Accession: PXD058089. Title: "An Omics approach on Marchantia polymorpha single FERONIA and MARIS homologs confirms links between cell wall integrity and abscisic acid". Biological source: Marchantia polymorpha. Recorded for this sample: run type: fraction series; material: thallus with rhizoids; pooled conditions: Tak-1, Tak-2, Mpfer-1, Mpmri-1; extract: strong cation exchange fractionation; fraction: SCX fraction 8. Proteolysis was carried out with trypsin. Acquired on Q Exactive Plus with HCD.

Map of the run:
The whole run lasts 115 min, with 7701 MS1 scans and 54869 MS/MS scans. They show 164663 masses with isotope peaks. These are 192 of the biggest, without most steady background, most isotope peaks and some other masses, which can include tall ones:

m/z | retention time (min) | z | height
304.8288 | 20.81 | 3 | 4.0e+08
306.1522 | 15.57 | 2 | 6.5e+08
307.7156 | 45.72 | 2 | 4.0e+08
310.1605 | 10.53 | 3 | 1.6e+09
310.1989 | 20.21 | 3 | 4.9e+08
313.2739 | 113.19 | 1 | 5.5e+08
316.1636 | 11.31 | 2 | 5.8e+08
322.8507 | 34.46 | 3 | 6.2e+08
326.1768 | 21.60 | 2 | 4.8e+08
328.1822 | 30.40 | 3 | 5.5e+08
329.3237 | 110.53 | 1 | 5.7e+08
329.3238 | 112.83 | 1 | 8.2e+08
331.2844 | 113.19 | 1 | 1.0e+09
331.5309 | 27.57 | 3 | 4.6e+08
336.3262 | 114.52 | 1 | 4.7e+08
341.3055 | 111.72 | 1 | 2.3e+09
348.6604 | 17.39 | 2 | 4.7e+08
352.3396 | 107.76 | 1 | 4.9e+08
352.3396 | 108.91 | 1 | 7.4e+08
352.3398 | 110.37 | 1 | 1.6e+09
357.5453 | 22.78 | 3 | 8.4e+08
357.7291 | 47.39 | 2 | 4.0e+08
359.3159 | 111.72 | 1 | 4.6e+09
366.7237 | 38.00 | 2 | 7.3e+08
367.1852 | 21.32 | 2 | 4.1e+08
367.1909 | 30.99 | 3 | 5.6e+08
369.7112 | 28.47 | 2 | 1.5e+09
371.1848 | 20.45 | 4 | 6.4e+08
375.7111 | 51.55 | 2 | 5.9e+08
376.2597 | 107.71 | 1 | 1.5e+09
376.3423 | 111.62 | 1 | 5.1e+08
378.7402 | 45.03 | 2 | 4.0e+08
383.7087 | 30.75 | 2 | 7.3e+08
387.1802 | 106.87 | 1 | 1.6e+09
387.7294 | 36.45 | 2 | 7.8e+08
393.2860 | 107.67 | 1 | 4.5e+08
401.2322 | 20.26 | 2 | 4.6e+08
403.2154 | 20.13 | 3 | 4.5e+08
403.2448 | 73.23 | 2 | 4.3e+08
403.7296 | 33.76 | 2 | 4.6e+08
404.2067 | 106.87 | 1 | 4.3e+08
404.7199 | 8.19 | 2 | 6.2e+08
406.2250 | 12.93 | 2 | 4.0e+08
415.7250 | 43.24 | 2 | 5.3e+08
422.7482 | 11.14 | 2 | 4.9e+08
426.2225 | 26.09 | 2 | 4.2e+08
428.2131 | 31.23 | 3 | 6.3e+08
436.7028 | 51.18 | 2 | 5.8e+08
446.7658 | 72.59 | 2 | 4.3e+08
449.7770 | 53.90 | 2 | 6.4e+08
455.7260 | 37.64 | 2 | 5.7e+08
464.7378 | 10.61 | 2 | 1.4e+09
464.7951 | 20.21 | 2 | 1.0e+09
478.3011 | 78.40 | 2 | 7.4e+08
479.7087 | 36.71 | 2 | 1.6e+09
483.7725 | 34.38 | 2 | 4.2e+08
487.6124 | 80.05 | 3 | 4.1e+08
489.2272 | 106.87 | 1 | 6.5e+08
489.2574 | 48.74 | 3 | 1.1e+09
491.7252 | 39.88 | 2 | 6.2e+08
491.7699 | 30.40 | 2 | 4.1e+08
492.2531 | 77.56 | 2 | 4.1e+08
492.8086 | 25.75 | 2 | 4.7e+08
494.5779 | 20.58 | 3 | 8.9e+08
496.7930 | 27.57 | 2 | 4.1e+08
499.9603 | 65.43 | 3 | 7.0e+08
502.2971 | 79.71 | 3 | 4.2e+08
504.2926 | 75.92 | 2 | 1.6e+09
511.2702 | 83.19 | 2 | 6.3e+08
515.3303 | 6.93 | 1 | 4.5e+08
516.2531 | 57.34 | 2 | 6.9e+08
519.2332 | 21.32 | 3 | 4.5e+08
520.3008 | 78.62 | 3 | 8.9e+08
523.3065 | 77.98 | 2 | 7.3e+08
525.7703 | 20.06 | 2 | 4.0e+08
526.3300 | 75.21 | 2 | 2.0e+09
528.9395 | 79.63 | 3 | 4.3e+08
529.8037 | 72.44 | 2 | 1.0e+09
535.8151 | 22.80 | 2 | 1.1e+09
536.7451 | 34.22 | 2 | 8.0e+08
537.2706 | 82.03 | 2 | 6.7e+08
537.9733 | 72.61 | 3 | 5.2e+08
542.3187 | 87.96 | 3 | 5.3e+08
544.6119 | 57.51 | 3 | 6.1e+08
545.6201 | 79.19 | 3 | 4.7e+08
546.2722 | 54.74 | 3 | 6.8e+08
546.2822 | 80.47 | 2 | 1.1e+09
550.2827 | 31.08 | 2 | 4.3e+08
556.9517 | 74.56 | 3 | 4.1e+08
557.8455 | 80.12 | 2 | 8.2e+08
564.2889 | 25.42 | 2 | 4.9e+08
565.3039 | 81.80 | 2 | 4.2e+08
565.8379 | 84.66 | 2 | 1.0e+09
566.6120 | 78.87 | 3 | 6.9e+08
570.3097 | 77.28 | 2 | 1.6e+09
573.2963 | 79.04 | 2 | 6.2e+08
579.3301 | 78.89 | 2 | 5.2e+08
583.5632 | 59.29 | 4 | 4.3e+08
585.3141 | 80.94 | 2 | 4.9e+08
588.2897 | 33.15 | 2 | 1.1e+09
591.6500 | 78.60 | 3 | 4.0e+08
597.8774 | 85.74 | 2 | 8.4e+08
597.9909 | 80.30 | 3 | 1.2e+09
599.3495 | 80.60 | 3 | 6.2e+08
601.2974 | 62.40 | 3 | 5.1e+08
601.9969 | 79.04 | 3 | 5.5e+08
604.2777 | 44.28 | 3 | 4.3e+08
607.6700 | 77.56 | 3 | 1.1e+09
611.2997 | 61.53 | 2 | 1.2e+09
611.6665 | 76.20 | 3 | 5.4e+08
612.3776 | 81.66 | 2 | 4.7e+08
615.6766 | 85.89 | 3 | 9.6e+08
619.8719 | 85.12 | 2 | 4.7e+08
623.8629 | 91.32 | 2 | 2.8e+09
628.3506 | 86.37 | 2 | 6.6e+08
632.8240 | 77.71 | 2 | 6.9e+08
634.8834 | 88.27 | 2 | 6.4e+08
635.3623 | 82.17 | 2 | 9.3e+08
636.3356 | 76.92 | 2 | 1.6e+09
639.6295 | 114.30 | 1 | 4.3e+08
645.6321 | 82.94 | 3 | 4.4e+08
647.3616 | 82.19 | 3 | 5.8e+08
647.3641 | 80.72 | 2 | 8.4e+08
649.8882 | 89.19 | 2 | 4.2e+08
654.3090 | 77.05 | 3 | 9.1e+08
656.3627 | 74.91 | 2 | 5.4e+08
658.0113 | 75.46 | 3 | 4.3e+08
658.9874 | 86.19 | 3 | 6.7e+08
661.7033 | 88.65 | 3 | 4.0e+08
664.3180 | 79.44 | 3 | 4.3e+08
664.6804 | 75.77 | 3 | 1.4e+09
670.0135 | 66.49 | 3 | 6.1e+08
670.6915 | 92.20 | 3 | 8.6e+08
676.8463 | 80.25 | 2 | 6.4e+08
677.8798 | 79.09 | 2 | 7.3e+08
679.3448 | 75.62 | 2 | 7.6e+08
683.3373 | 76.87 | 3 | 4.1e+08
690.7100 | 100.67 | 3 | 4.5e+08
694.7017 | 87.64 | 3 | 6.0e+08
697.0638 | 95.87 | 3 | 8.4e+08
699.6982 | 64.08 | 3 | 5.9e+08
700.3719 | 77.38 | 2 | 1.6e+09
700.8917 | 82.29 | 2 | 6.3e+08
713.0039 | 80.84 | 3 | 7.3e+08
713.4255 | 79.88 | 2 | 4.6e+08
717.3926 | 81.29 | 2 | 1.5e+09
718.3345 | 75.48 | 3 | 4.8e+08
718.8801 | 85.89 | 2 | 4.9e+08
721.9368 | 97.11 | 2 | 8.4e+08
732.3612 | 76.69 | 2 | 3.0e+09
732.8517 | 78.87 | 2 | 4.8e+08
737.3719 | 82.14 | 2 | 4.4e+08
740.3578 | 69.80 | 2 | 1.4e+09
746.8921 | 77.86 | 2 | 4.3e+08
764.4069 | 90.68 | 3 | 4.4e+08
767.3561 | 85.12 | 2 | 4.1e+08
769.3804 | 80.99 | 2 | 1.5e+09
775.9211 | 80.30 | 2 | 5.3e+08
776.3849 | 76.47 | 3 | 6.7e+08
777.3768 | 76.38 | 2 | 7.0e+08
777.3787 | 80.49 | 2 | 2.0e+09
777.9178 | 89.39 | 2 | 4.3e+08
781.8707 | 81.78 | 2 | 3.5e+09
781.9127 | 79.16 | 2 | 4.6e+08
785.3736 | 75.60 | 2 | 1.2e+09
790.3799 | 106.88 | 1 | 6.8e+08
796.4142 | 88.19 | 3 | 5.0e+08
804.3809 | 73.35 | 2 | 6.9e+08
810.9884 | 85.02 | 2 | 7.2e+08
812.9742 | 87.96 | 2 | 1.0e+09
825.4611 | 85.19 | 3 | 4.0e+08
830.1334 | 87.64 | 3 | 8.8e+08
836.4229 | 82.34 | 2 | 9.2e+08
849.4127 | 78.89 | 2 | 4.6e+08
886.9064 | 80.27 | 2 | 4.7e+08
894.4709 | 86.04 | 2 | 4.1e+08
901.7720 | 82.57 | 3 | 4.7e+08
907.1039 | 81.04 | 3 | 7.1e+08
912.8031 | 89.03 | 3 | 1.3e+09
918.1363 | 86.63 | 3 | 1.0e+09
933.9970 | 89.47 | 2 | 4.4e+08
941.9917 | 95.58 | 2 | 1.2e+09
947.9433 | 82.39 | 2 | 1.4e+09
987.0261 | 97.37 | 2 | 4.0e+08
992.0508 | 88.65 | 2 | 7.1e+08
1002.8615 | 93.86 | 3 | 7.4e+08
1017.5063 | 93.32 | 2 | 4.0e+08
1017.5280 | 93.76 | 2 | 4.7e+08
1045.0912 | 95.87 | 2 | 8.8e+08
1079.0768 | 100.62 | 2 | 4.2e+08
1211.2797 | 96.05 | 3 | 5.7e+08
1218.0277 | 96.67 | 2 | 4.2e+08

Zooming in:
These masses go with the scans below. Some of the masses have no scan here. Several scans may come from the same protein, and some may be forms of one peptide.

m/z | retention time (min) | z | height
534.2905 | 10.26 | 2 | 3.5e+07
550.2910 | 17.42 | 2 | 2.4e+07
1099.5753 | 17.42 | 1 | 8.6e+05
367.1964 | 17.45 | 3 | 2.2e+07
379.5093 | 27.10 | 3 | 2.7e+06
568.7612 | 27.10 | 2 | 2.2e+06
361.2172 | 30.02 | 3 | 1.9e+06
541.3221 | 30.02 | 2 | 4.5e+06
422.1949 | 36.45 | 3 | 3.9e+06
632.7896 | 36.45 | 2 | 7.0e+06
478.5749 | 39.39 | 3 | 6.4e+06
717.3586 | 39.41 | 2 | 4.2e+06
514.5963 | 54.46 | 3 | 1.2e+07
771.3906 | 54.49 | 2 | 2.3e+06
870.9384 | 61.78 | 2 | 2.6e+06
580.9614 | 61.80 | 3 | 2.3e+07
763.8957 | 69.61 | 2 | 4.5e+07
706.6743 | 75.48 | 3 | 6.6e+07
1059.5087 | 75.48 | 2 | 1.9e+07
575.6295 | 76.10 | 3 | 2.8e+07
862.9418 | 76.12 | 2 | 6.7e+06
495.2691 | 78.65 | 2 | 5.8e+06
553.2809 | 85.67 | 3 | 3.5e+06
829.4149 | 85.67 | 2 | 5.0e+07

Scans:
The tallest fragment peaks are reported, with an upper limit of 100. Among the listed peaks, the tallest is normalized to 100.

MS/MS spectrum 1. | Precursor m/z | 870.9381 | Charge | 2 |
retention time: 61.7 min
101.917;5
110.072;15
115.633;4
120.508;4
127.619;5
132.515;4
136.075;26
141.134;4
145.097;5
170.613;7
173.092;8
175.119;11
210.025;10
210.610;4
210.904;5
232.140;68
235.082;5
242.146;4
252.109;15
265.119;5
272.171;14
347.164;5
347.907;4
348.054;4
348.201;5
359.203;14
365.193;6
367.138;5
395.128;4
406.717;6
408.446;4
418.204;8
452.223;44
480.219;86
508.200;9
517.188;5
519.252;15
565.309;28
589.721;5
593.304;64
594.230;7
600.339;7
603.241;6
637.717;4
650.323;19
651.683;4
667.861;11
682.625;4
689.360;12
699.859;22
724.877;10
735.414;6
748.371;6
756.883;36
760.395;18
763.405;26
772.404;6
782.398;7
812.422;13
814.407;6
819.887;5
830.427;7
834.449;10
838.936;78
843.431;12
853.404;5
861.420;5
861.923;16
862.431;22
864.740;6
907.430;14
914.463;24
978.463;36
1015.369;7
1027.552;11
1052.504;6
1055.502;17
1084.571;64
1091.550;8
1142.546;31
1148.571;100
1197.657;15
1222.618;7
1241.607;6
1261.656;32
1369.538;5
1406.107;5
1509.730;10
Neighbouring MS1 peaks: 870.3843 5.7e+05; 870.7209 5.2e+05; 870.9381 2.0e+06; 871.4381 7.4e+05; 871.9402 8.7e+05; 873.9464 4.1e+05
Top hit: IDNHIGIAM(ox)AGLTADGR
Reliability: 99%
Runners-up: none found
Protein: Proteasome subunit alpha type (AXG93_138s1220, A0A176VNJ1)
Peaks accounted for: 110.072 is immonium H, 145.097 is int TA-CO, 173.092 is int TA, 175.119 is y1, 232.140 is y2, 252.109 is int NH, 347.164 is y3, 365.193 is int NHI, 367.138 is int DNH, 418.204 is y4, 452.223 is a4, 480.219 is b4, 519.252 is y5, 565.309 is a5, 593.304 is b5, 650.323 is b6, 667.861 is y14-CH4SO++, 689.360 is y7, 699.859 is y14++, 735.414 is a7, 748.371 is y15-NH3++, 756.883 is y15++, 760.395 is y8, 763.405 is b7, 834.449 is b8, 838.936 is parent-CH4SO++, 843.431 is y9-CH4SO, 861.923 is parent-H2O++, 862.431 is parent-NH3++, 907.430 is y9, 914.463 is y10-CH4SO, 978.463 is y10, 1027.552 is y11-CH4SO, 1084.571 is y12-CH4SO, 1091.550 is y11, 1148.571 is y12, 1197.657 is y13-CH4SO, 1222.618 is b12, 1261.656 is y13, 1509.730 is b15

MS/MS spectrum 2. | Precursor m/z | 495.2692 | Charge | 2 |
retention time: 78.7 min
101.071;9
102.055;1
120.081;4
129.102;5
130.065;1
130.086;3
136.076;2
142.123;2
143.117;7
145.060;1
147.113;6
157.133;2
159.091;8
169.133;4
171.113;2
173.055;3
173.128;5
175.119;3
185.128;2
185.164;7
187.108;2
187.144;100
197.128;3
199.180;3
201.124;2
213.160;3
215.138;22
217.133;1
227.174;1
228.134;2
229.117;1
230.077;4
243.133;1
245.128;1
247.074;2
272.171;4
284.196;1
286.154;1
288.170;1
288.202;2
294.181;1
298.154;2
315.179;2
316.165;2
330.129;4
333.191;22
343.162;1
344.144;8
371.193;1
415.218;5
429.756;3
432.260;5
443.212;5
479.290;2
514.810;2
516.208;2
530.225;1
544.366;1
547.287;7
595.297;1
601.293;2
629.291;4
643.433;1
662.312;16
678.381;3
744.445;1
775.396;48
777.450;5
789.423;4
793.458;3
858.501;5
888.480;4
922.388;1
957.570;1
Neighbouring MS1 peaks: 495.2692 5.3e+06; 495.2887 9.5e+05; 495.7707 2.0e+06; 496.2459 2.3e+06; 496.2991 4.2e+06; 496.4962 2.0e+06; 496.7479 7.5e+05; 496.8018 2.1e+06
Top hit: TLIDDVWK
Reliability: 99%
Runners-up: none found
Protein: Succinate dehydrogenase [ubiquinone] flavoprotein subunit, mitochondrial (AXG93_4142s1350, A0A176WLL3)
Peaks accounted for: 129.102 is y1-H2O, 130.086 is y1-NH3, 147.113 is y1, 159.091 is immonium W, 187.144 is a2, 197.128 is b2-H2O, 199.180 is int LI-CO, 201.124 is int ID-CO, 215.138 is b2, 227.174 is int LI, 229.117 is int ID, 286.154 is int VW, 315.179 is y2-H2O, 316.165 is y2-NH3, 330.129 is int DDV, 333.191 is y2, 344.144 is int IDD, 432.260 is y3, 443.212 is int IDDV, 516.208 is int DDVW, 547.287 is y4, 662.312 is y5, 775.396 is y6, 888.480 is y7

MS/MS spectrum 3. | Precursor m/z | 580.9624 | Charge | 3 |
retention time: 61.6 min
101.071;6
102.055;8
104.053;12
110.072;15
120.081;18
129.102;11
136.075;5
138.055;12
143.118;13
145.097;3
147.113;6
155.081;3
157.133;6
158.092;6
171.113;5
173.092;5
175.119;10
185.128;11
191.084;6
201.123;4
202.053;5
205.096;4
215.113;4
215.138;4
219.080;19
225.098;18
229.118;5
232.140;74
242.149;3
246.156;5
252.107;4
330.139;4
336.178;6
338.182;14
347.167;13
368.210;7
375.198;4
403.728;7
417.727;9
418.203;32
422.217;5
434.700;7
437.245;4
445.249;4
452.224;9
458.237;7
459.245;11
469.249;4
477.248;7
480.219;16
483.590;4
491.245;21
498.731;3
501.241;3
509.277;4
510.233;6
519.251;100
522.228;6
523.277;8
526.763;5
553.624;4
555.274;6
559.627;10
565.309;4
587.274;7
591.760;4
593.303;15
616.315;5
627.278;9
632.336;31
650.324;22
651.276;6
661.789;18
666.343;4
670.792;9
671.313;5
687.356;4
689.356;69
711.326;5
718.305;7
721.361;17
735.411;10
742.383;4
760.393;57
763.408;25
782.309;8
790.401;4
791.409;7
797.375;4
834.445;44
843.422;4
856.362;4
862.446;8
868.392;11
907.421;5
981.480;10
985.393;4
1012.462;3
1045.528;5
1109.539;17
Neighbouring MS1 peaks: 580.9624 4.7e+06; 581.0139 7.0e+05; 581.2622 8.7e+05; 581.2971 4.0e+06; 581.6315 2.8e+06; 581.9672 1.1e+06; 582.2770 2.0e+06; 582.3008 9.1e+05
The same neutral mass as scan 1, at another charge and at about the same time. The peaks in common include that scan's y1, y2, y3, y4, y5, y7, y8 and y9.
Top hit: IDNHIGIAM(ox)AGLTADGR
Reliability: 99%
Runners-up: none found
Protein: Proteasome subunit alpha type (AXG93_138s1220, A0A176VNJ1)
Peaks accounted for: 104.053 is immonium M, 110.072 is immonium H, 143.118 is int IG-CO, 145.097 is int TA-CO, 155.081 is int TA-H2O, 157.133 is int IA-CO, 158.092 is y1-NH3, 171.113 is int IG, 173.092 is int TA, 175.119 is y1, 185.128 is int IA, 191.084 is int AM(ox)-CO, 201.123 is a2, 215.113 is y2-NH3, 215.138 is int LT, 219.080 is int AM(ox), 229.118 is b2, 232.140 is y2, 242.149 is int GIA, 252.107 is int NH, 330.139 is y3-NH3, 336.178 is y7-H2O++, 347.167 is y3, 417.727 is b8++, 418.203 is y4, 422.217 is int NHIG, 452.224 is a4, 480.219 is b4, 491.245 is b9++, 501.241 is y5-H2O, 519.251 is y5, 526.763 is b10++, 555.274 is b11++, 559.627 is parent-CH4SO+++, 565.309 is a5, 593.303 is b5, 632.336 is y6, 650.324 is b6, 689.356 is y7, 735.411 is a7, 742.383 is y8-H2O, 760.393 is y8, 763.408 is b7, 834.445 is b8, 907.421 is y9, 981.480 is b9, 1109.539 is b11

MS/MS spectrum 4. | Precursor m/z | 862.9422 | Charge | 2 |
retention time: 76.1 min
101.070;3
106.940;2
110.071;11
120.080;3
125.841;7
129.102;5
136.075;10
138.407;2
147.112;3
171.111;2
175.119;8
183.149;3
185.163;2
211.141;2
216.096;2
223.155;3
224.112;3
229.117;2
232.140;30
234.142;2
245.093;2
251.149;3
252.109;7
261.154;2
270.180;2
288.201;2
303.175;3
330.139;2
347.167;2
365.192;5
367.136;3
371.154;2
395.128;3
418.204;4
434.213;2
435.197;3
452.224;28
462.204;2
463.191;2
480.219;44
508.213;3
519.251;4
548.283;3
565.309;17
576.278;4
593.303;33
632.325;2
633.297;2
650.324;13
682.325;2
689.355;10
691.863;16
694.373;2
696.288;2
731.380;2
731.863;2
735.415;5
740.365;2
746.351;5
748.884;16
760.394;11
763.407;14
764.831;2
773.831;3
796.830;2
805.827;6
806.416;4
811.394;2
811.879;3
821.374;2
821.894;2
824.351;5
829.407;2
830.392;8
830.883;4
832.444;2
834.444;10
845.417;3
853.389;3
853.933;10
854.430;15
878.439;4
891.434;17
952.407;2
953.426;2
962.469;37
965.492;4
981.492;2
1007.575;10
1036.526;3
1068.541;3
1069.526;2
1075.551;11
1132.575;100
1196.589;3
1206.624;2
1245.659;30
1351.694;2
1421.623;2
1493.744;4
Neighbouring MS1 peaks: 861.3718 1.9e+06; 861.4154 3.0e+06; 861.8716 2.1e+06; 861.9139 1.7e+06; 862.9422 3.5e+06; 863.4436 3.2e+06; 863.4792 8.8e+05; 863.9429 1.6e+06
Against scan 1, this peptide measures about 15.99 Da lighter. Recurring here: scan 1's b8, y1, y2, y3, y4, y5, y7 and y8. Shifted by that mass: scan 1's b12 to 1206.624, b15 to 1493.744, y9 to 891.434, y10 to 962.469, y11 to 1075.551.
Top hit: IDNHIGIAMAGLTADGR
Reliability: 99%
Runners-up: none found
Protein: Proteasome subunit alpha type (AXG93_138s1220, A0A176VNJ1)
Peaks accounted for: 110.071 is immonium H, 171.111 is int IG, 175.119 is y1, 223.155 is int HI-CO, 224.112 is int NH-CO, 229.117 is b2, 232.140 is y2, 251.149 is int HI, 252.109 is int NH, 330.139 is y3-NH3, 347.167 is y3, 365.192 is int NHI, 367.136 is int DNH, 418.204 is y4, 452.224 is a4, 462.204 is b4-H2O, 463.191 is b4-NH3, 480.219 is b4, 519.251 is y5, 565.309 is a5, 576.278 is b5-NH3, 593.303 is b5, 633.297 is b6-NH3, 650.324 is b6, 689.355 is y7, 691.863 is y14++, 735.415 is a7, 740.365 is y15-NH3++, 748.884 is y15++, 760.394 is y8, 763.407 is b7, 834.444 is b8, 853.933 is parent-H2O++, 854.430 is parent-NH3++, 891.434 is y9, 962.469 is y10, 965.492 is b9, 1036.526 is b10, 1075.551 is y11, 1132.575 is y12, 1206.624 is b12, 1245.659 is y13, 1493.744 is b15

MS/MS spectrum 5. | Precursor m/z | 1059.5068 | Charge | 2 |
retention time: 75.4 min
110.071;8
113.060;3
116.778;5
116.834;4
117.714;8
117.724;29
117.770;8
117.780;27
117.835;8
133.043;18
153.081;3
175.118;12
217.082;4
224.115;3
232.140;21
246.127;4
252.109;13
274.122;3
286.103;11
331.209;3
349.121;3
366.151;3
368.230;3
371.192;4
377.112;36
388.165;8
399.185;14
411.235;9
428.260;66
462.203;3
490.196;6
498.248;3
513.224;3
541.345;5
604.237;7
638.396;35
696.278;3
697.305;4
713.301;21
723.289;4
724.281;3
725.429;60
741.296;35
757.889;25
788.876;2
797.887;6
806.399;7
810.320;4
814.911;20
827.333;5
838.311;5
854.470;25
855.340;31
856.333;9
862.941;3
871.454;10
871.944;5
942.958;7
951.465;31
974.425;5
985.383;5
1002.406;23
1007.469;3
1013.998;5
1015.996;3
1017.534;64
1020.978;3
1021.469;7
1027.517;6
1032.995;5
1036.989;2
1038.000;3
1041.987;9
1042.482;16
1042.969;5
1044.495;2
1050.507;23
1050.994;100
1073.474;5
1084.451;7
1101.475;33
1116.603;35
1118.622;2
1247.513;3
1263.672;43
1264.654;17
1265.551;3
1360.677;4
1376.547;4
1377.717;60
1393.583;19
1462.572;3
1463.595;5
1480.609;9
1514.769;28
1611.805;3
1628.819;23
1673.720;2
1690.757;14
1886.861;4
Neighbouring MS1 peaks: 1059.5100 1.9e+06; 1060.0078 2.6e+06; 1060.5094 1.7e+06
Top hit: SEC(cam)INHNFVYESPLPVGR
Reliability: 99%
Runners-up: none found
Protein: Proteasome subunit alpha type (AXG93_138s1220, A0A176VNJ1)
Peaks accounted for: 110.071 is immonium H, 133.043 is immonium C(cam), 175.118 is y1, 217.082 is b2, 224.115 is int NH-CO, 232.140 is y2, 246.127 is int C(cam)I-CO, 252.109 is int NH, 274.122 is int C(cam)I, 331.209 is y3, 349.121 is a3, 366.151 is int NHN, 377.112 is b3, 388.165 is int C(cam)IN, 411.235 is y4-NH3, 428.260 is y4, 462.203 is a4, 490.196 is b4, 498.248 is int HNFV, 541.345 is y5, 604.237 is b5, 638.396 is y6, 713.301 is a6, 723.289 is b6-H2O, 725.429 is y7, 741.296 is b6, 757.889 is y13++, 806.399 is y14-NH3++, 814.911 is y14++, 838.311 is b7-NH3, 854.470 is y8, 855.340 is b7, 862.941 is y15-NH3++, 871.454 is y15++, 942.958 is y16-NH3++, 951.465 is y16++, 985.383 is b8-NH3, 1002.406 is b8, 1007.469 is y17-NH3++, 1015.996 is y17++, 1017.534 is y9, 1050.507 is parent-H2O++, 1050.994 is parent-NH3++, 1073.474 is a9, 1084.451 is b9-NH3, 1101.475 is b9, 1116.603 is y10, 1247.513 is b10-NH3, 1263.672 is y11, 1360.677 is y12-NH3, 1376.547 is b11-NH3, 1377.717 is y12, 1393.583 is b11, 1463.595 is b12-NH3, 1480.609 is b12, 1514.769 is y13, 1628.819 is y14, 1673.720 is b14-NH3, 1690.757 is b14, 1886.861 is b16

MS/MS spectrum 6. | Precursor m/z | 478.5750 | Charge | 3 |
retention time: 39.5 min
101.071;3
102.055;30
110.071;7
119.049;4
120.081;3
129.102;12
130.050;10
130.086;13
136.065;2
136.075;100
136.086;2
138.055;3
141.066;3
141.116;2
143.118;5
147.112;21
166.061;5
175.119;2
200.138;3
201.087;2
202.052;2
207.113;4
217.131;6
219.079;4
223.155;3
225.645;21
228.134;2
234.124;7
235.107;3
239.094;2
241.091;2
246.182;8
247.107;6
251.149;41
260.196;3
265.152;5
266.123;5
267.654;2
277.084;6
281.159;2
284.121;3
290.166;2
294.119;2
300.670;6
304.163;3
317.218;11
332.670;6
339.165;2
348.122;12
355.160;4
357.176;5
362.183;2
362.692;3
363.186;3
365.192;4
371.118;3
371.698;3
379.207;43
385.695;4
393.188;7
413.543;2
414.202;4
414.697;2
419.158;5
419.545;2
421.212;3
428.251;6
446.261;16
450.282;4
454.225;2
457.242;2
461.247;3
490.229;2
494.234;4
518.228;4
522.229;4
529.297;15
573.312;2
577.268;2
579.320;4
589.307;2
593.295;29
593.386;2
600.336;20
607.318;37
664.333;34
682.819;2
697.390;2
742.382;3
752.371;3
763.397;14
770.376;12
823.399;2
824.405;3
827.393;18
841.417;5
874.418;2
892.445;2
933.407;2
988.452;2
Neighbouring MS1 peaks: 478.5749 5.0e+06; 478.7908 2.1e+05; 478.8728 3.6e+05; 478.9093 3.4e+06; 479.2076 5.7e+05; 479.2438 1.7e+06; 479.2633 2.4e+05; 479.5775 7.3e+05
Top hit: LHQVEYAM(ox)EAVK
Reliability: 99%
Runners-up: none found
Protein: Proteasome subunit alpha type (AXG93_138s1220, A0A176VNJ1)
Peaks accounted for: 101.071 is immonium Q, 102.055 is immonium E, 110.071 is immonium H, 129.102 is y1-H2O, 130.086 is y1-NH3, 136.075 is immonium Y, 147.112 is y1, 200.138 is int QV-CO, 201.087 is int EA, 207.113 is int YA-CO, 219.079 is int AM(ox), 223.155 is a2, 228.134 is int QV, 235.107 is int YA, 246.182 is y2, 251.149 is b2, 266.123 is int HQ, 277.084 is int M(ox)E, 300.670 is y6-CH4SO++, 304.163 is b5++, 317.218 is y3, 332.670 is y6++, 339.165 is int QVE-H2O, 348.122 is int AM(ox)E, 357.176 is int QVE, 362.183 is b3-NH3, 365.192 is int HQV, 379.207 is b3, 385.695 is b6++, 414.202 is y7++, 419.158 is int AM(ox)EA, 421.212 is b7++, 428.251 is y4-H2O, 446.261 is y4, 457.242 is parent-CH4SO+++, 461.247 is b4-NH3, 494.234 is int HQVE, 529.297 is y5-CH4SO, 579.320 is a5, 589.307 is b5-H2O, 593.295 is y5, 600.336 is y6-CH4SO, 607.318 is b5, 664.333 is y6, 742.382 is a6, 752.371 is b6-H2O, 763.397 is y7-CH4SO, 770.376 is b6, 823.399 is b7-H2O, 827.393 is y7, 841.417 is b7, 892.445 is y8-CH4SO, 988.452 is b8

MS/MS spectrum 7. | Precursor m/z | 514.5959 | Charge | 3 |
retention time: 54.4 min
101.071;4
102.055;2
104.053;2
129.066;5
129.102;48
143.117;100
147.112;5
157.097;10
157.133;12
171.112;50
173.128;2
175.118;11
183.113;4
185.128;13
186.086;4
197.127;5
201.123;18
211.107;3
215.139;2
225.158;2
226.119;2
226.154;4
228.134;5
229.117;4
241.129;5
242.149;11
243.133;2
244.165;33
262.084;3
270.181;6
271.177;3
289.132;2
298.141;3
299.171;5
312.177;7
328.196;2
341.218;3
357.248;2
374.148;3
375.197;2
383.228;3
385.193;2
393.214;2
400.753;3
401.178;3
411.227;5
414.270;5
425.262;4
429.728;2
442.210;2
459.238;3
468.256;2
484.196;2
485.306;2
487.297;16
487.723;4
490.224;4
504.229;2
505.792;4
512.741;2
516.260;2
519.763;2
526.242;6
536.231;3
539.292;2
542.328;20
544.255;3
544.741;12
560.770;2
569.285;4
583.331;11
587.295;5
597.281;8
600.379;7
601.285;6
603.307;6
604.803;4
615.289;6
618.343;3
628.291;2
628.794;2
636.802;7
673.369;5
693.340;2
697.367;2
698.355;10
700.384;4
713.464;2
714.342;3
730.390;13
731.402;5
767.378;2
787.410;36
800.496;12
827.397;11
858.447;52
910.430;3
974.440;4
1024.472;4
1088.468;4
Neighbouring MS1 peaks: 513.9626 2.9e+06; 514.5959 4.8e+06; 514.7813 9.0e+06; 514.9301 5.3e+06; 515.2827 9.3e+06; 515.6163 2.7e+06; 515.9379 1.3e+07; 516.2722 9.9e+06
Top hit: GVIALNM(ox)EDGTLHR
Reliability: 99%
Runners-up: none found
Protein: Succinate dehydrogenase [ubiquinone] flavoprotein subunit, mitochondrial (AXG93_4142s1350, A0A176WLL3)
Peaks accounted for: 102.055 is immonium E, 104.053 is immonium M, 129.102 is a2, 157.097 is b2, 175.118 is y1, 270.181 is b3, 299.171 is int ALN, 312.177 is y2, 341.218 is b4, 425.262 is y3, 487.723 is y8++, 512.741 is y9-CH4SO++, 536.231 is y9-NH3++, 544.741 is y9++, 569.285 is y10-CH4SO++, 583.331 is y5, 601.285 is y10++, 604.803 is y11-CH4SO++, 628.291 is y11-NH3++, 628.794 is y11-NH3++ M+1, 636.802 is y11++, 693.340 is y12++, 697.367 is b7-H2O, 698.355 is y6, 827.397 is y7, 910.430 is y8-CH4SO, 974.440 is y8, 1024.472 is y9-CH4SO, 1088.468 is y9

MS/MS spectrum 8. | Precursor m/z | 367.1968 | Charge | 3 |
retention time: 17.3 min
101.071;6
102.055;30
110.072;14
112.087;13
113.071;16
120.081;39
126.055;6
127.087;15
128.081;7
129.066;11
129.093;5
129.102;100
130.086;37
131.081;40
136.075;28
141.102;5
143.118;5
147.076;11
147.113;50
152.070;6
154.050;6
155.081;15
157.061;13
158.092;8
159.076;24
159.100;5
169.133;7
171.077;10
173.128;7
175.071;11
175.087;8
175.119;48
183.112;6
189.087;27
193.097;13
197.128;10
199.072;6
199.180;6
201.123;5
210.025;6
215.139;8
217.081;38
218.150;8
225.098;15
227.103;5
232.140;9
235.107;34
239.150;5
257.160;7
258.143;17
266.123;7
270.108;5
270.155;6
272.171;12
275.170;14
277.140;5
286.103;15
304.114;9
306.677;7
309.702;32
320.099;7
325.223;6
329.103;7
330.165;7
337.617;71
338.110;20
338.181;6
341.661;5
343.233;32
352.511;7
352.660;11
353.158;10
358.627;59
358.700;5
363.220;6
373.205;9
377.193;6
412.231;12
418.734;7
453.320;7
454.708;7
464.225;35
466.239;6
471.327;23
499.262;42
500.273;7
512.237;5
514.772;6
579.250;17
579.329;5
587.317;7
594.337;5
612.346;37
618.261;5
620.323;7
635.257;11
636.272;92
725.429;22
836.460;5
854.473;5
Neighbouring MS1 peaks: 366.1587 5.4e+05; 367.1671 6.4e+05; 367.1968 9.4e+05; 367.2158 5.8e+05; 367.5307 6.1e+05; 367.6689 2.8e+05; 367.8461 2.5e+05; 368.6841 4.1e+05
Top hit: ASSELLSHQK
Reliability: 99%
Runners-up: none found
Protein: Proteasome subunit alpha type (AXG93_138s1220, A0A176VNJ1)
Peaks accounted for: 101.071 is immonium Q, 102.055 is immonium E, 110.072 is immonium H, 129.102 is y1-H2O, 130.086 is y1-NH3, 131.081 is a2, 147.113 is y1, 159.076 is b2, 257.160 is y2-H2O, 258.143 is y2-NH3, 275.170 is y2, 286.103 is int SSE-H2O, 304.114 is int SSE, 306.677 is y5++, 330.165 is int SEL, 338.181 is int LSH, 353.158 is int SHQ, 363.220 is y6++, 412.231 is y3, 418.734 is y7-H2O++, 466.239 is int LSHQ, 499.262 is y4, 514.772 is y9++, 594.337 is y5-H2O, 612.346 is y5, 725.429 is y6, 836.460 is y7-H2O, 854.473 is y7

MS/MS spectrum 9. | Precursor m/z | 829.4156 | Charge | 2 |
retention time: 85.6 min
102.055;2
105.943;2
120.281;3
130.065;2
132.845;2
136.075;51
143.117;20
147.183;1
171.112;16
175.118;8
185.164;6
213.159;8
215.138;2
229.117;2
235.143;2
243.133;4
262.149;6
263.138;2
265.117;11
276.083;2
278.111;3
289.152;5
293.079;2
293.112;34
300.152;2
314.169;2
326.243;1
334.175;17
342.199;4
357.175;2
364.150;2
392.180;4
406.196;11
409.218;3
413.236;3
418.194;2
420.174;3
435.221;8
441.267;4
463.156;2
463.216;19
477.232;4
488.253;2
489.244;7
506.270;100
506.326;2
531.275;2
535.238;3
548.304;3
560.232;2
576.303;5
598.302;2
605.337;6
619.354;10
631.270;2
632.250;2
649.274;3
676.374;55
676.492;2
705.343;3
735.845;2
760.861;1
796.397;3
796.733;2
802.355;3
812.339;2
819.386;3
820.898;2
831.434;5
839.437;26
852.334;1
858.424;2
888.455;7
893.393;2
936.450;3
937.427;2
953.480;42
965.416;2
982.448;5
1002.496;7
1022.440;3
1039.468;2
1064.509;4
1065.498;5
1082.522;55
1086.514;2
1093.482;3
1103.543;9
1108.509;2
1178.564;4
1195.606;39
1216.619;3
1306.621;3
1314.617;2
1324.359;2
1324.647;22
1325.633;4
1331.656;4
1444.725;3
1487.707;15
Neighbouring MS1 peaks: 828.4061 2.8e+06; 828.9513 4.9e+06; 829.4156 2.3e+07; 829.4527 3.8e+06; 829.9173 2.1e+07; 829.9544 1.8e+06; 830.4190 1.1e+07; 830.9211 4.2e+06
Top hit: AVYELENYGLPFSR
Reliability: 99%
Runners-up: none found
Protein: Succinate dehydrogenase [ubiquinone] flavoprotein subunit, mitochondrial (AXG93_4142s1350, A0A176WLL3)
Peaks accounted for: 102.055 is immonium E, 136.075 is immonium Y, 143.117 is a2, 171.112 is b2, 175.118 is y1, 215.138 is int EL-CO, 235.143 is int VY-CO, 243.133 is int EL, 262.149 is y2, 263.138 is int VY, 265.117 is int YE-CO, 278.111 is int NY, 293.112 is int YE, 334.175 is b3, 357.175 is int LEN, 392.180 is int VYE, 406.196 is int YEL, 409.218 is y3, 435.221 is a4, 463.216 is b4, 489.244 is y4-NH3, 506.270 is y4, 535.238 is int YELE, 548.304 is a5, 576.303 is b5, 598.302 is y10++, 619.354 is y5, 676.374 is y6, 705.343 is b6, 735.845 is y12-NH3++, 802.355 is b7-NH3, 819.386 is b7, 820.898 is parent-NH3++, 839.437 is y7, 936.450 is y8-NH3, 953.480 is y8, 965.416 is b8-NH3, 982.448 is b8, 1022.440 is b9-NH3, 1039.468 is b9, 1064.509 is y9-H2O, 1065.498 is y9-NH3, 1082.522 is y9, 1195.606 is y10, 1324.647 is y11, 1487.707 is y12
Another precursor seems to contribute: VLLDLTNGPEPSFVR [z=2] - 213.159 is b2, 326.243 is b3, 441.267 is b4, 605.337 is y5, 831.434 is y7, 888.455 is y8, 1002.496 is y9, 1103.543 is y10, 1216.619 is y11, 1331.656 is y12

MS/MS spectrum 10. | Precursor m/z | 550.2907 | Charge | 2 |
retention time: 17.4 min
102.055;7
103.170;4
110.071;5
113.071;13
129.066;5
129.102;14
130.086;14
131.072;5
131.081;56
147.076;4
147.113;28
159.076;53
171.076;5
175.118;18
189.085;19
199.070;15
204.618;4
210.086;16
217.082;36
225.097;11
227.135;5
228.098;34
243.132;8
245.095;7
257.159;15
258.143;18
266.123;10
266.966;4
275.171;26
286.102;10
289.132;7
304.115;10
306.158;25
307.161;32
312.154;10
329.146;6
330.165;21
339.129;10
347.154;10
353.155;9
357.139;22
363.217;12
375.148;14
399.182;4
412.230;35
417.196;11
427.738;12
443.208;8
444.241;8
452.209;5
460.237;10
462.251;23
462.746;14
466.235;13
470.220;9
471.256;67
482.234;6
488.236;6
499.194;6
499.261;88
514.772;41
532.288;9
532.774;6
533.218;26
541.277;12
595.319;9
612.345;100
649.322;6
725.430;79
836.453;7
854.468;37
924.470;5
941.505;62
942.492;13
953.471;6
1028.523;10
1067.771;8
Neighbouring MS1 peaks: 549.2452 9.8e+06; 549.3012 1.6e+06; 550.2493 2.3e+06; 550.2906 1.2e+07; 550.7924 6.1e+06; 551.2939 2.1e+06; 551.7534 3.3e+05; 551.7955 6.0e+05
The same neutral mass as scan 8, at another charge and at about the same time. Shared peaks include that scan's y2, y3, y4, y5, y6, y6++, y7 and y9++.
Top hit: ASSELLSHQK
Reliability: 99%
Runners-up: none found
Protein: Proteasome subunit alpha type (AXG93_138s1220, A0A176VNJ1)
Peaks accounted for: 102.055 is immonium E, 110.071 is immonium H, 129.102 is y1-H2O, 130.086 is y1-NH3, 131.081 is a2, 147.113 is y1, 159.076 is b2, 189.085 is int SE-CO, 199.070 is int SE-H2O, 217.082 is int SE, 225.097 is int SH, 228.098 is b3-H2O, 243.132 is int EL, 257.159 is y2-H2O, 258.143 is y2-NH3, 266.123 is int HQ, 275.171 is y2, 286.102 is int SSE-H2O, 304.115 is int SSE, 312.154 is int SEL-H2O, 330.165 is int SEL, 347.154 is a4, 353.155 is int SHQ, 357.139 is b4-H2O, 363.217 is y6++, 375.148 is b4, 412.230 is y3, 417.196 is int SSEL, 427.738 is y7++, 460.237 is a5, 462.251 is y8-H2O++, 462.746 is y8-NH3++, 470.220 is b5-H2O, 471.256 is y8++, 482.234 is y4-NH3, 488.236 is b5, 499.261 is y4, 514.772 is y9++, 595.319 is y5-NH3, 612.345 is y5, 725.430 is y6, 836.453 is y7-H2O, 854.468 is y7, 924.470 is y8-NH3, 941.505 is y8, 953.471 is b9

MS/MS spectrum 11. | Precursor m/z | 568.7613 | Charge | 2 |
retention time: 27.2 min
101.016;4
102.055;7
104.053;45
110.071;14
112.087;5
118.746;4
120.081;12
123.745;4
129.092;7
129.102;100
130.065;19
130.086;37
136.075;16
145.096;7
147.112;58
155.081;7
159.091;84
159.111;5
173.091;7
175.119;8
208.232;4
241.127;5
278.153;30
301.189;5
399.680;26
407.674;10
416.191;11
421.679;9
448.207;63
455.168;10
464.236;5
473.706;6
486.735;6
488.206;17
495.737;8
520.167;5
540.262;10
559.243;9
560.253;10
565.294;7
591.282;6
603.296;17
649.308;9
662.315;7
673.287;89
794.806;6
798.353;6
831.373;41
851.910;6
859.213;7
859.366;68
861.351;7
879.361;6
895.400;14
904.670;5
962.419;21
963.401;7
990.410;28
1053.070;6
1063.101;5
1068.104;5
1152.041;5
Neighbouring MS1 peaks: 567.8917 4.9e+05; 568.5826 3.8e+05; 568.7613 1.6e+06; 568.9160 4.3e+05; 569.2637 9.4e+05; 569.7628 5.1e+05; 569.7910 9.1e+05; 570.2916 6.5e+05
Top hit: TRDDANWMK
Reliability: 99%
Runners-up: none found
Protein: Succinate dehydrogenase [ubiquinone] flavoprotein subunit, mitochondrial (AXG93_4142s1350, A0A176WLL3)
Peaks accounted for: 104.053 is immonium M, 112.087 is immonium R-NH3, 129.102 is y1-H2O, 130.086 is y1-NH3, 147.112 is y1, 159.091 is immonium W, 241.127 is b2-NH3, 278.153 is y2, 421.679 is b7-NH3++, 464.236 is y3, 488.206 is b4, 559.243 is b5, 560.253 is parent-NH3++, 649.308 is y5, 673.287 is b6, 831.373 is a7, 859.366 is b7, 861.351 is y7-H2O, 879.361 is y7, 990.410 is b8

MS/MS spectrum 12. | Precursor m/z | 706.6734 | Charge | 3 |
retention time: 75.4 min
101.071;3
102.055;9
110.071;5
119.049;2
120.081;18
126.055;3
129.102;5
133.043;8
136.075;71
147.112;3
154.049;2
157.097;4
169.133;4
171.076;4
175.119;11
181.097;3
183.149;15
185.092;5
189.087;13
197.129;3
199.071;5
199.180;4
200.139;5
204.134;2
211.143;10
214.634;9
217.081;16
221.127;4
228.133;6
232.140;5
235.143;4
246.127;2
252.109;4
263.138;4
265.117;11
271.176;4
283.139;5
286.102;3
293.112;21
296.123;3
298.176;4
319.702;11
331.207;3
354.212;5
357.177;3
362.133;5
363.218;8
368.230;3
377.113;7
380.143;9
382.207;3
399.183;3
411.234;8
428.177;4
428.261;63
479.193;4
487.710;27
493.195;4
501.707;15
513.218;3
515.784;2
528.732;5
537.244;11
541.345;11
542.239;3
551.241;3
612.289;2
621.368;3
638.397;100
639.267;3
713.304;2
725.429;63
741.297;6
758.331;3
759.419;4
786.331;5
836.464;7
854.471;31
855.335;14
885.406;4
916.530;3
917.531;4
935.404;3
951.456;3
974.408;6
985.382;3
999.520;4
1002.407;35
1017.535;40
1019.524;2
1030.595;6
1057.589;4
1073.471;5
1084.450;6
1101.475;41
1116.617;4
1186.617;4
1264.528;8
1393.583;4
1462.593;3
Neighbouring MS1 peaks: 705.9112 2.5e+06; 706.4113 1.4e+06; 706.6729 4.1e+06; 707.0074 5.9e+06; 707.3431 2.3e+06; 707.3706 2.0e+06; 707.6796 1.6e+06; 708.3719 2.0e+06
The same neutral mass as scan 5, in a different charge state and at about the same time. Shared peaks include that scan's y2, y3, y4, y5, y6, y7, y8 and y9.
Top hit: SEC(cam)INHNFVYESPLPVGR
Reliability: 99%
Runners-up: none found
Protein: Proteasome subunit alpha type (AXG93_138s1220, A0A176VNJ1)
Peaks accounted for: 102.055 is immonium E, 110.071 is immonium H, 120.081 is immonium F, 129.102 is int VG-CO, 133.043 is immonium C(cam), 136.075 is immonium Y, 157.097 is int VG, 169.133 is int PV-CO, 175.119 is y1, 183.149 is int PL-CO, 185.092 is int SP, 189.087 is a2, 197.129 is int PV, 199.071 is b2-H2O, 200.139 is int IN-CO, 211.143 is int PL, 214.634 is y4++, 217.081 is b2, 228.133 is int IN, 232.140 is y2, 235.143 is int VY-CO, 252.109 is int NH, 263.138 is int VY, 265.117 is int YE-CO, 271.176 is y5++, 293.112 is int YE, 298.176 is int SPL, 319.702 is y6++, 331.207 is y3, 354.212 is y7-H2O++, 362.133 is int YES-H2O, 363.218 is y7++, 377.113 is b3, 380.143 is int YES, 411.234 is y4-NH3, 428.177 is b7++, 428.261 is y4, 493.195 is b8-NH3++, 501.707 is b8++, 513.218 is int NHNF, 541.345 is y5, 542.239 is b9-H2O++, 551.241 is b9++, 621.368 is y6-NH3, 638.397 is y6, 713.304 is a6, 725.429 is y7, 741.297 is b6, 836.464 is y8-H2O, 854.471 is y8, 855.335 is b7, 885.406 is b15-H2O++, 974.408 is a8, 985.382 is b8-NH3, 999.520 is y9-H2O, 1002.407 is b8, 1017.535 is y9, 1084.450 is b9-NH3, 1101.475 is b9, 1264.528 is b10, 1393.583 is b11, 1462.593 is b12-H2O

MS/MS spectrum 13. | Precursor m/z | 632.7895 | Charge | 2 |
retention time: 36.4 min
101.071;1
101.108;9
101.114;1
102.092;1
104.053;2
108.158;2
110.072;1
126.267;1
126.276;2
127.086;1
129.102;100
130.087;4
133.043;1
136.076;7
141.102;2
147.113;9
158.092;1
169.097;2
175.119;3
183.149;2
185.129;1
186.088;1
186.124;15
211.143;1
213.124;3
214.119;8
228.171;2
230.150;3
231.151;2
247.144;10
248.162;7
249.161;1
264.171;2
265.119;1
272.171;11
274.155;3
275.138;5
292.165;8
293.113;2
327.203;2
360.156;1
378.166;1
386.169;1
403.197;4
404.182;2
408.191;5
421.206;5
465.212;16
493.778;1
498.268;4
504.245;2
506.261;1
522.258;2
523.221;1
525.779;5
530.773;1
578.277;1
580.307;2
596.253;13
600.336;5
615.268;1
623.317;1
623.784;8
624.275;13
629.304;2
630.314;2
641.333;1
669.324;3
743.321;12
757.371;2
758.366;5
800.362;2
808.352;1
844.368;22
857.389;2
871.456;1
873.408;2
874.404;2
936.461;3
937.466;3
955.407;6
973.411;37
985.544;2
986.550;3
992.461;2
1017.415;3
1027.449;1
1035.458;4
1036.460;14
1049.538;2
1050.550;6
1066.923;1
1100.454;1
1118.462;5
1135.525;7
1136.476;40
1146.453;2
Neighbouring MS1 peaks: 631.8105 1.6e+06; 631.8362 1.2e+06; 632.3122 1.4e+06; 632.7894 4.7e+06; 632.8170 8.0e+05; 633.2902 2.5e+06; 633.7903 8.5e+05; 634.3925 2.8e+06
Top hit: KYETFMGC(cam)TK
Reliability: 99%
Runners-up: none found
Protein: Proteasome subunit alpha type (AXG93_138s1220, A0A176VNJ1)
Peaks accounted for: 101.108 is a1, 104.053 is immonium M, 129.102 is y1-H2O, 130.087 is y1-NH3, 133.043 is immonium C(cam), 136.076 is immonium Y, 147.113 is y1, 230.150 is y2-H2O, 248.162 is y2, 264.171 is a2, 265.119 is int YE-CO, 274.155 is b2-H2O, 275.138 is b2-NH3, 292.165 is b2, 293.113 is int YE, 360.156 is int ETF-H2O, 378.166 is int ETF, 403.197 is b3-H2O, 404.182 is b3-NH3, 408.191 is y3, 421.206 is b3, 465.212 is y4, 504.245 is b4-H2O, 522.258 is b4, 596.253 is y5, 623.784 is parent-H2O++, 624.275 is parent-NH3++, 641.333 is a5, 669.324 is b5, 743.321 is y6, 800.362 is b6, 844.368 is y7, 857.389 is b7, 955.407 is y8-H2O, 973.411 is y8, 1017.415 is b8, 1100.454 is b9-H2O, 1118.462 is b9, 1136.476 is y9

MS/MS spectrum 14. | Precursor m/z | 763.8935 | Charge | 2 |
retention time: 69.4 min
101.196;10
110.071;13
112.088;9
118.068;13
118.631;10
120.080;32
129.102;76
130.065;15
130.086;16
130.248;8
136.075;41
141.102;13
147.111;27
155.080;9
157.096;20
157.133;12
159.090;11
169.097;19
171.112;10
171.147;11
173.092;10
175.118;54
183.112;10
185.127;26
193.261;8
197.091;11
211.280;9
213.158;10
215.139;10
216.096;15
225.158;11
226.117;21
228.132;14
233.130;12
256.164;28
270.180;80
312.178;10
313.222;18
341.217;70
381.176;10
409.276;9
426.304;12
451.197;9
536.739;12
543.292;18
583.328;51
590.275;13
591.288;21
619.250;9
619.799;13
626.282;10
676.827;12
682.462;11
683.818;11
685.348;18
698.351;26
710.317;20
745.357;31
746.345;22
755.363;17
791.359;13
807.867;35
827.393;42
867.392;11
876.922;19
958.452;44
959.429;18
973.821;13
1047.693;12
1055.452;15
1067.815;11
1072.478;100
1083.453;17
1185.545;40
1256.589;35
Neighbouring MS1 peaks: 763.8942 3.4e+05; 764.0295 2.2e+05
Top hit: GVIALNMEDGTLHR at M+1
Reliability: 99%
Runners-up: none found
Protein: Succinate dehydrogenase [ubiquinone] flavoprotein subunit, mitochondrial (AXG93_4142s1350, A0A176WLL3)
Peaks accounted for: 110.071 is immonium H, 112.088 is immonium R-NH3, 129.102 is a2, 157.096 is b2, 157.133 is int IA-CO, 175.118 is y1, 185.127 is int IA, 213.158 is int VI, 215.139 is int TL, 228.132 is int LN, 270.180 is b3, 312.178 is y2, 313.222 is a4, 341.217 is b4, 536.739 is y9++, 583.328 is y5, 619.799 is y11-H2O++, 676.827 is y12-NH3++, 685.348 is y12++, 698.351 is y6, 827.393 is y7, 958.452 is y8, 1055.452 is y9-NH3, 1072.478 is y9, 1185.545 is y10, 1256.589 is y11

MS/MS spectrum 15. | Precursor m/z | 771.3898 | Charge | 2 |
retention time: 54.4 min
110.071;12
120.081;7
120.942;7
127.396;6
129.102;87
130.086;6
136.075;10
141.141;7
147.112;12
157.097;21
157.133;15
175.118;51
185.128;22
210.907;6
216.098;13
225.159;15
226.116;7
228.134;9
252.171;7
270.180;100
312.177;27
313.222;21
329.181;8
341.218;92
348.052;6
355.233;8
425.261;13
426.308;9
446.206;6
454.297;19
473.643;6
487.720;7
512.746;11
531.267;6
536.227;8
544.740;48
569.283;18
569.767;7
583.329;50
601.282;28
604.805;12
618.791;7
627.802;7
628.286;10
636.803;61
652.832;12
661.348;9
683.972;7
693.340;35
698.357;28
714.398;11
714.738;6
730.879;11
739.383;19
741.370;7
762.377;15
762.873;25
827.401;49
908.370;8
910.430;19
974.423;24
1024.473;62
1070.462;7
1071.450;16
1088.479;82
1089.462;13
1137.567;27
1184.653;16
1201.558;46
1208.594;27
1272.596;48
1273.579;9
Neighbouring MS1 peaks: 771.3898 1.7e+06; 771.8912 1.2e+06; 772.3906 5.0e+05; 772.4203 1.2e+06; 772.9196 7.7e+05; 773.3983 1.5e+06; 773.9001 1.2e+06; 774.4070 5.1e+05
Same neutral mass as scan 7, at another charge and at about the same time. Shared peaks include that scan's y6, y7, y8++, y9, y9++, y10++, y11++ and y12++.
Top hit: GVIALNM(ox)EDGTLHR
Reliability: 99%
Runners-up: none found
Protein: Succinate dehydrogenase [ubiquinone] flavoprotein subunit, mitochondrial (AXG93_4142s1350, A0A176WLL3)
Peaks accounted for: 110.071 is immonium H, 129.102 is a2, 157.097 is b2, 157.133 is int IA-CO, 175.118 is y1, 185.128 is int IA, 228.134 is int LN, 252.171 is b3-H2O, 270.180 is b3, 312.177 is y2, 313.222 is a4, 341.218 is b4, 425.261 is y3, 426.308 is a5, 446.206 is int ALNM(ox), 454.297 is b5, 487.720 is y8++, 512.746 is y9-CH4SO++, 536.227 is y9-NH3++, 544.740 is y9++, 569.283 is y10-CH4SO++, 583.329 is y5, 601.282 is y10++, 604.805 is y11-CH4SO++, 627.802 is y11-H2O++, 628.286 is y11-NH3++, 636.803 is y11++, 661.348 is y12-CH4SO++, 693.340 is y12++, 698.357 is y6, 762.377 is parent-H2O++, 762.873 is parent-NH3++, 827.401 is y7, 910.430 is y8-CH4SO, 1024.473 is y9-CH4SO, 1070.462 is y9-H2O, 1071.450 is y9-NH3, 1088.479 is y9, 1137.567 is y10-CH4SO, 1201.558 is y10, 1208.594 is y11-CH4SO, 1272.596 is y11

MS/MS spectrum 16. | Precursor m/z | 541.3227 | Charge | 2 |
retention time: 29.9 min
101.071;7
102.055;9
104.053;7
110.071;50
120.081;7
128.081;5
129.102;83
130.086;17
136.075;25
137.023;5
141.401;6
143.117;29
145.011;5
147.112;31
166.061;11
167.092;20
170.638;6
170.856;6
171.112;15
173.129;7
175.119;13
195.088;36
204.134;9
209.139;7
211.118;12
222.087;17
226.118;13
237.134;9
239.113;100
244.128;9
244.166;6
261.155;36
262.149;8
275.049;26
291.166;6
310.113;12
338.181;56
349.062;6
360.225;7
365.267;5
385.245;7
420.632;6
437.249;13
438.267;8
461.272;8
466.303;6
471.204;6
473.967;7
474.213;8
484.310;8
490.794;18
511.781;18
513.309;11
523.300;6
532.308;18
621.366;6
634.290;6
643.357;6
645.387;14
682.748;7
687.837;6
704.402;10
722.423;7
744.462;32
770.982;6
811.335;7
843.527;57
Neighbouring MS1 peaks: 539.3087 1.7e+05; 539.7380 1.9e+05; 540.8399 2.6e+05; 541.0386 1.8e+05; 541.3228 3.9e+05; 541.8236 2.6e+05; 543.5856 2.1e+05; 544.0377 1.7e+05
Top hit: THVVLATVNK
Reliability: 99%
Runners-up: none found
Protein: Proteasome subunit alpha type (AXG93_138s1220, A0A176VNJ1)
Peaks accounted for: 110.071 is immonium H, 129.102 is y1-H2O, 130.086 is y1-NH3, 147.112 is y1, 209.139 is int HV-CO, 211.118 is a2, 237.134 is int HV, 239.113 is b2, 244.128 is y2-NH3, 261.155 is y2, 338.181 is b3, 360.225 is y3, 385.245 is int VLAT, 437.249 is b4, 461.272 is y4, 490.794 is y9++, 532.308 is y5, 621.366 is b6, 645.387 is y6, 704.402 is b7-H2O, 722.423 is b7, 744.462 is y7, 843.527 is y8

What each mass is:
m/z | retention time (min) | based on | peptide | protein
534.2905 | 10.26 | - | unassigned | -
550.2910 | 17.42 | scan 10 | ASSELLSHQK | Proteasome subunit alpha type (A0A176VNJ1)
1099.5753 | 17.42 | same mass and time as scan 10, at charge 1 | ASSELLSHQK | Proteasome subunit alpha type (A0A176VNJ1)
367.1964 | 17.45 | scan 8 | ASSELLSHQK | Proteasome subunit alpha type (A0A176VNJ1)
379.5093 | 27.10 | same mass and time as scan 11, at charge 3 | TRDDANWMK | Succinate dehydrogenase [ubiquinone] flavoprotein subunit, mitochondrial (A0A176WLL3)
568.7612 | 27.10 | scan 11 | TRDDANWMK | Succinate dehydrogenase [ubiquinone] flavoprotein subunit, mitochondrial (A0A176WLL3)
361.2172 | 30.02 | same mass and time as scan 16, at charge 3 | THVVLATVNK | Proteasome subunit alpha type (A0A176VNJ1)
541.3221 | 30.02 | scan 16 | THVVLATVNK | Proteasome subunit alpha type (A0A176VNJ1)
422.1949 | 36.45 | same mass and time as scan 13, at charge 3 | KYETFMGC(cam)TK | Proteasome subunit alpha type (A0A176VNJ1)
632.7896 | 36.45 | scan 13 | KYETFMGC(cam)TK | Proteasome subunit alpha type (A0A176VNJ1)
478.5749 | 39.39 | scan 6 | LHQVEYAM(ox)EAVK | Proteasome subunit alpha type (A0A176VNJ1)
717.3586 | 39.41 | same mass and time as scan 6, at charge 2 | LHQVEYAM(ox)EAVK | Proteasome subunit alpha type (A0A176VNJ1)
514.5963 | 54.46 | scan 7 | GVIALNM(ox)EDGTLHR | Succinate dehydrogenase [ubiquinone] flavoprotein subunit, mitochondrial (A0A176WLL3)
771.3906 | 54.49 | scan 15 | GVIALNM(ox)EDGTLHR | Succinate dehydrogenase [ubiquinone] flavoprotein subunit, mitochondrial (A0A176WLL3)
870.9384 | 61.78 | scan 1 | IDNHIGIAM(ox)AGLTADGR | Proteasome subunit alpha type (A0A176VNJ1)
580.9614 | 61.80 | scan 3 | IDNHIGIAM(ox)AGLTADGR | Proteasome subunit alpha type (A0A176VNJ1)
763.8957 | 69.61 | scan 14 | GVIALNMEDGTLHR at M+1 | Succinate dehydrogenase [ubiquinone] flavoprotein subunit, mitochondrial (A0A176WLL3)
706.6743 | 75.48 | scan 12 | SEC(cam)INHNFVYESPLPVGR | Proteasome subunit alpha type (A0A176VNJ1)
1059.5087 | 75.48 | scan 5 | SEC(cam)INHNFVYESPLPVGR | Proteasome subunit alpha type (A0A176VNJ1)
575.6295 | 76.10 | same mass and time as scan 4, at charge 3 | IDNHIGIAMAGLTADGR | Proteasome subunit alpha type (A0A176VNJ1)
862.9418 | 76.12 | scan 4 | IDNHIGIAMAGLTADGR | Proteasome subunit alpha type (A0A176VNJ1)
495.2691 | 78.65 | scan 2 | TLIDDVWK | Succinate dehydrogenase [ubiquinone] flavoprotein subunit, mitochondrial (A0A176WLL3)
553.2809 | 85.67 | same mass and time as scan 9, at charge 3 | AVYELENYGLPFSR | Succinate dehydrogenase [ubiquinone] flavoprotein subunit, mitochondrial (A0A176WLL3)
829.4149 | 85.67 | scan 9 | AVYELENYGLPFSR | Succinate dehydrogenase [ubiquinone] flavoprotein subunit, mitochondrial (A0A176WLL3)

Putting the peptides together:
- Scans 1, 3, 4, 5, 6, 8, 10, 12, 13 and 16: 6 peptides of Proteasome subunit alpha type (AXG93_138s1220, A0A176VNJ1). These scans cover residues 19-30, 42-61, 66-82, 90-107 and 175-184 of its 281 residues.
- Scans 2, 7, 9, 11, 14 and 15: 4 peptides of Succinate dehydrogenase [ubiquinone] flavoprotein subunit, mitochondrial (AXG93_4142s1350, A0A176WLL3). These scans cover residues 148-161, 233-246, 538-545 and 600-608 of its 645 residues.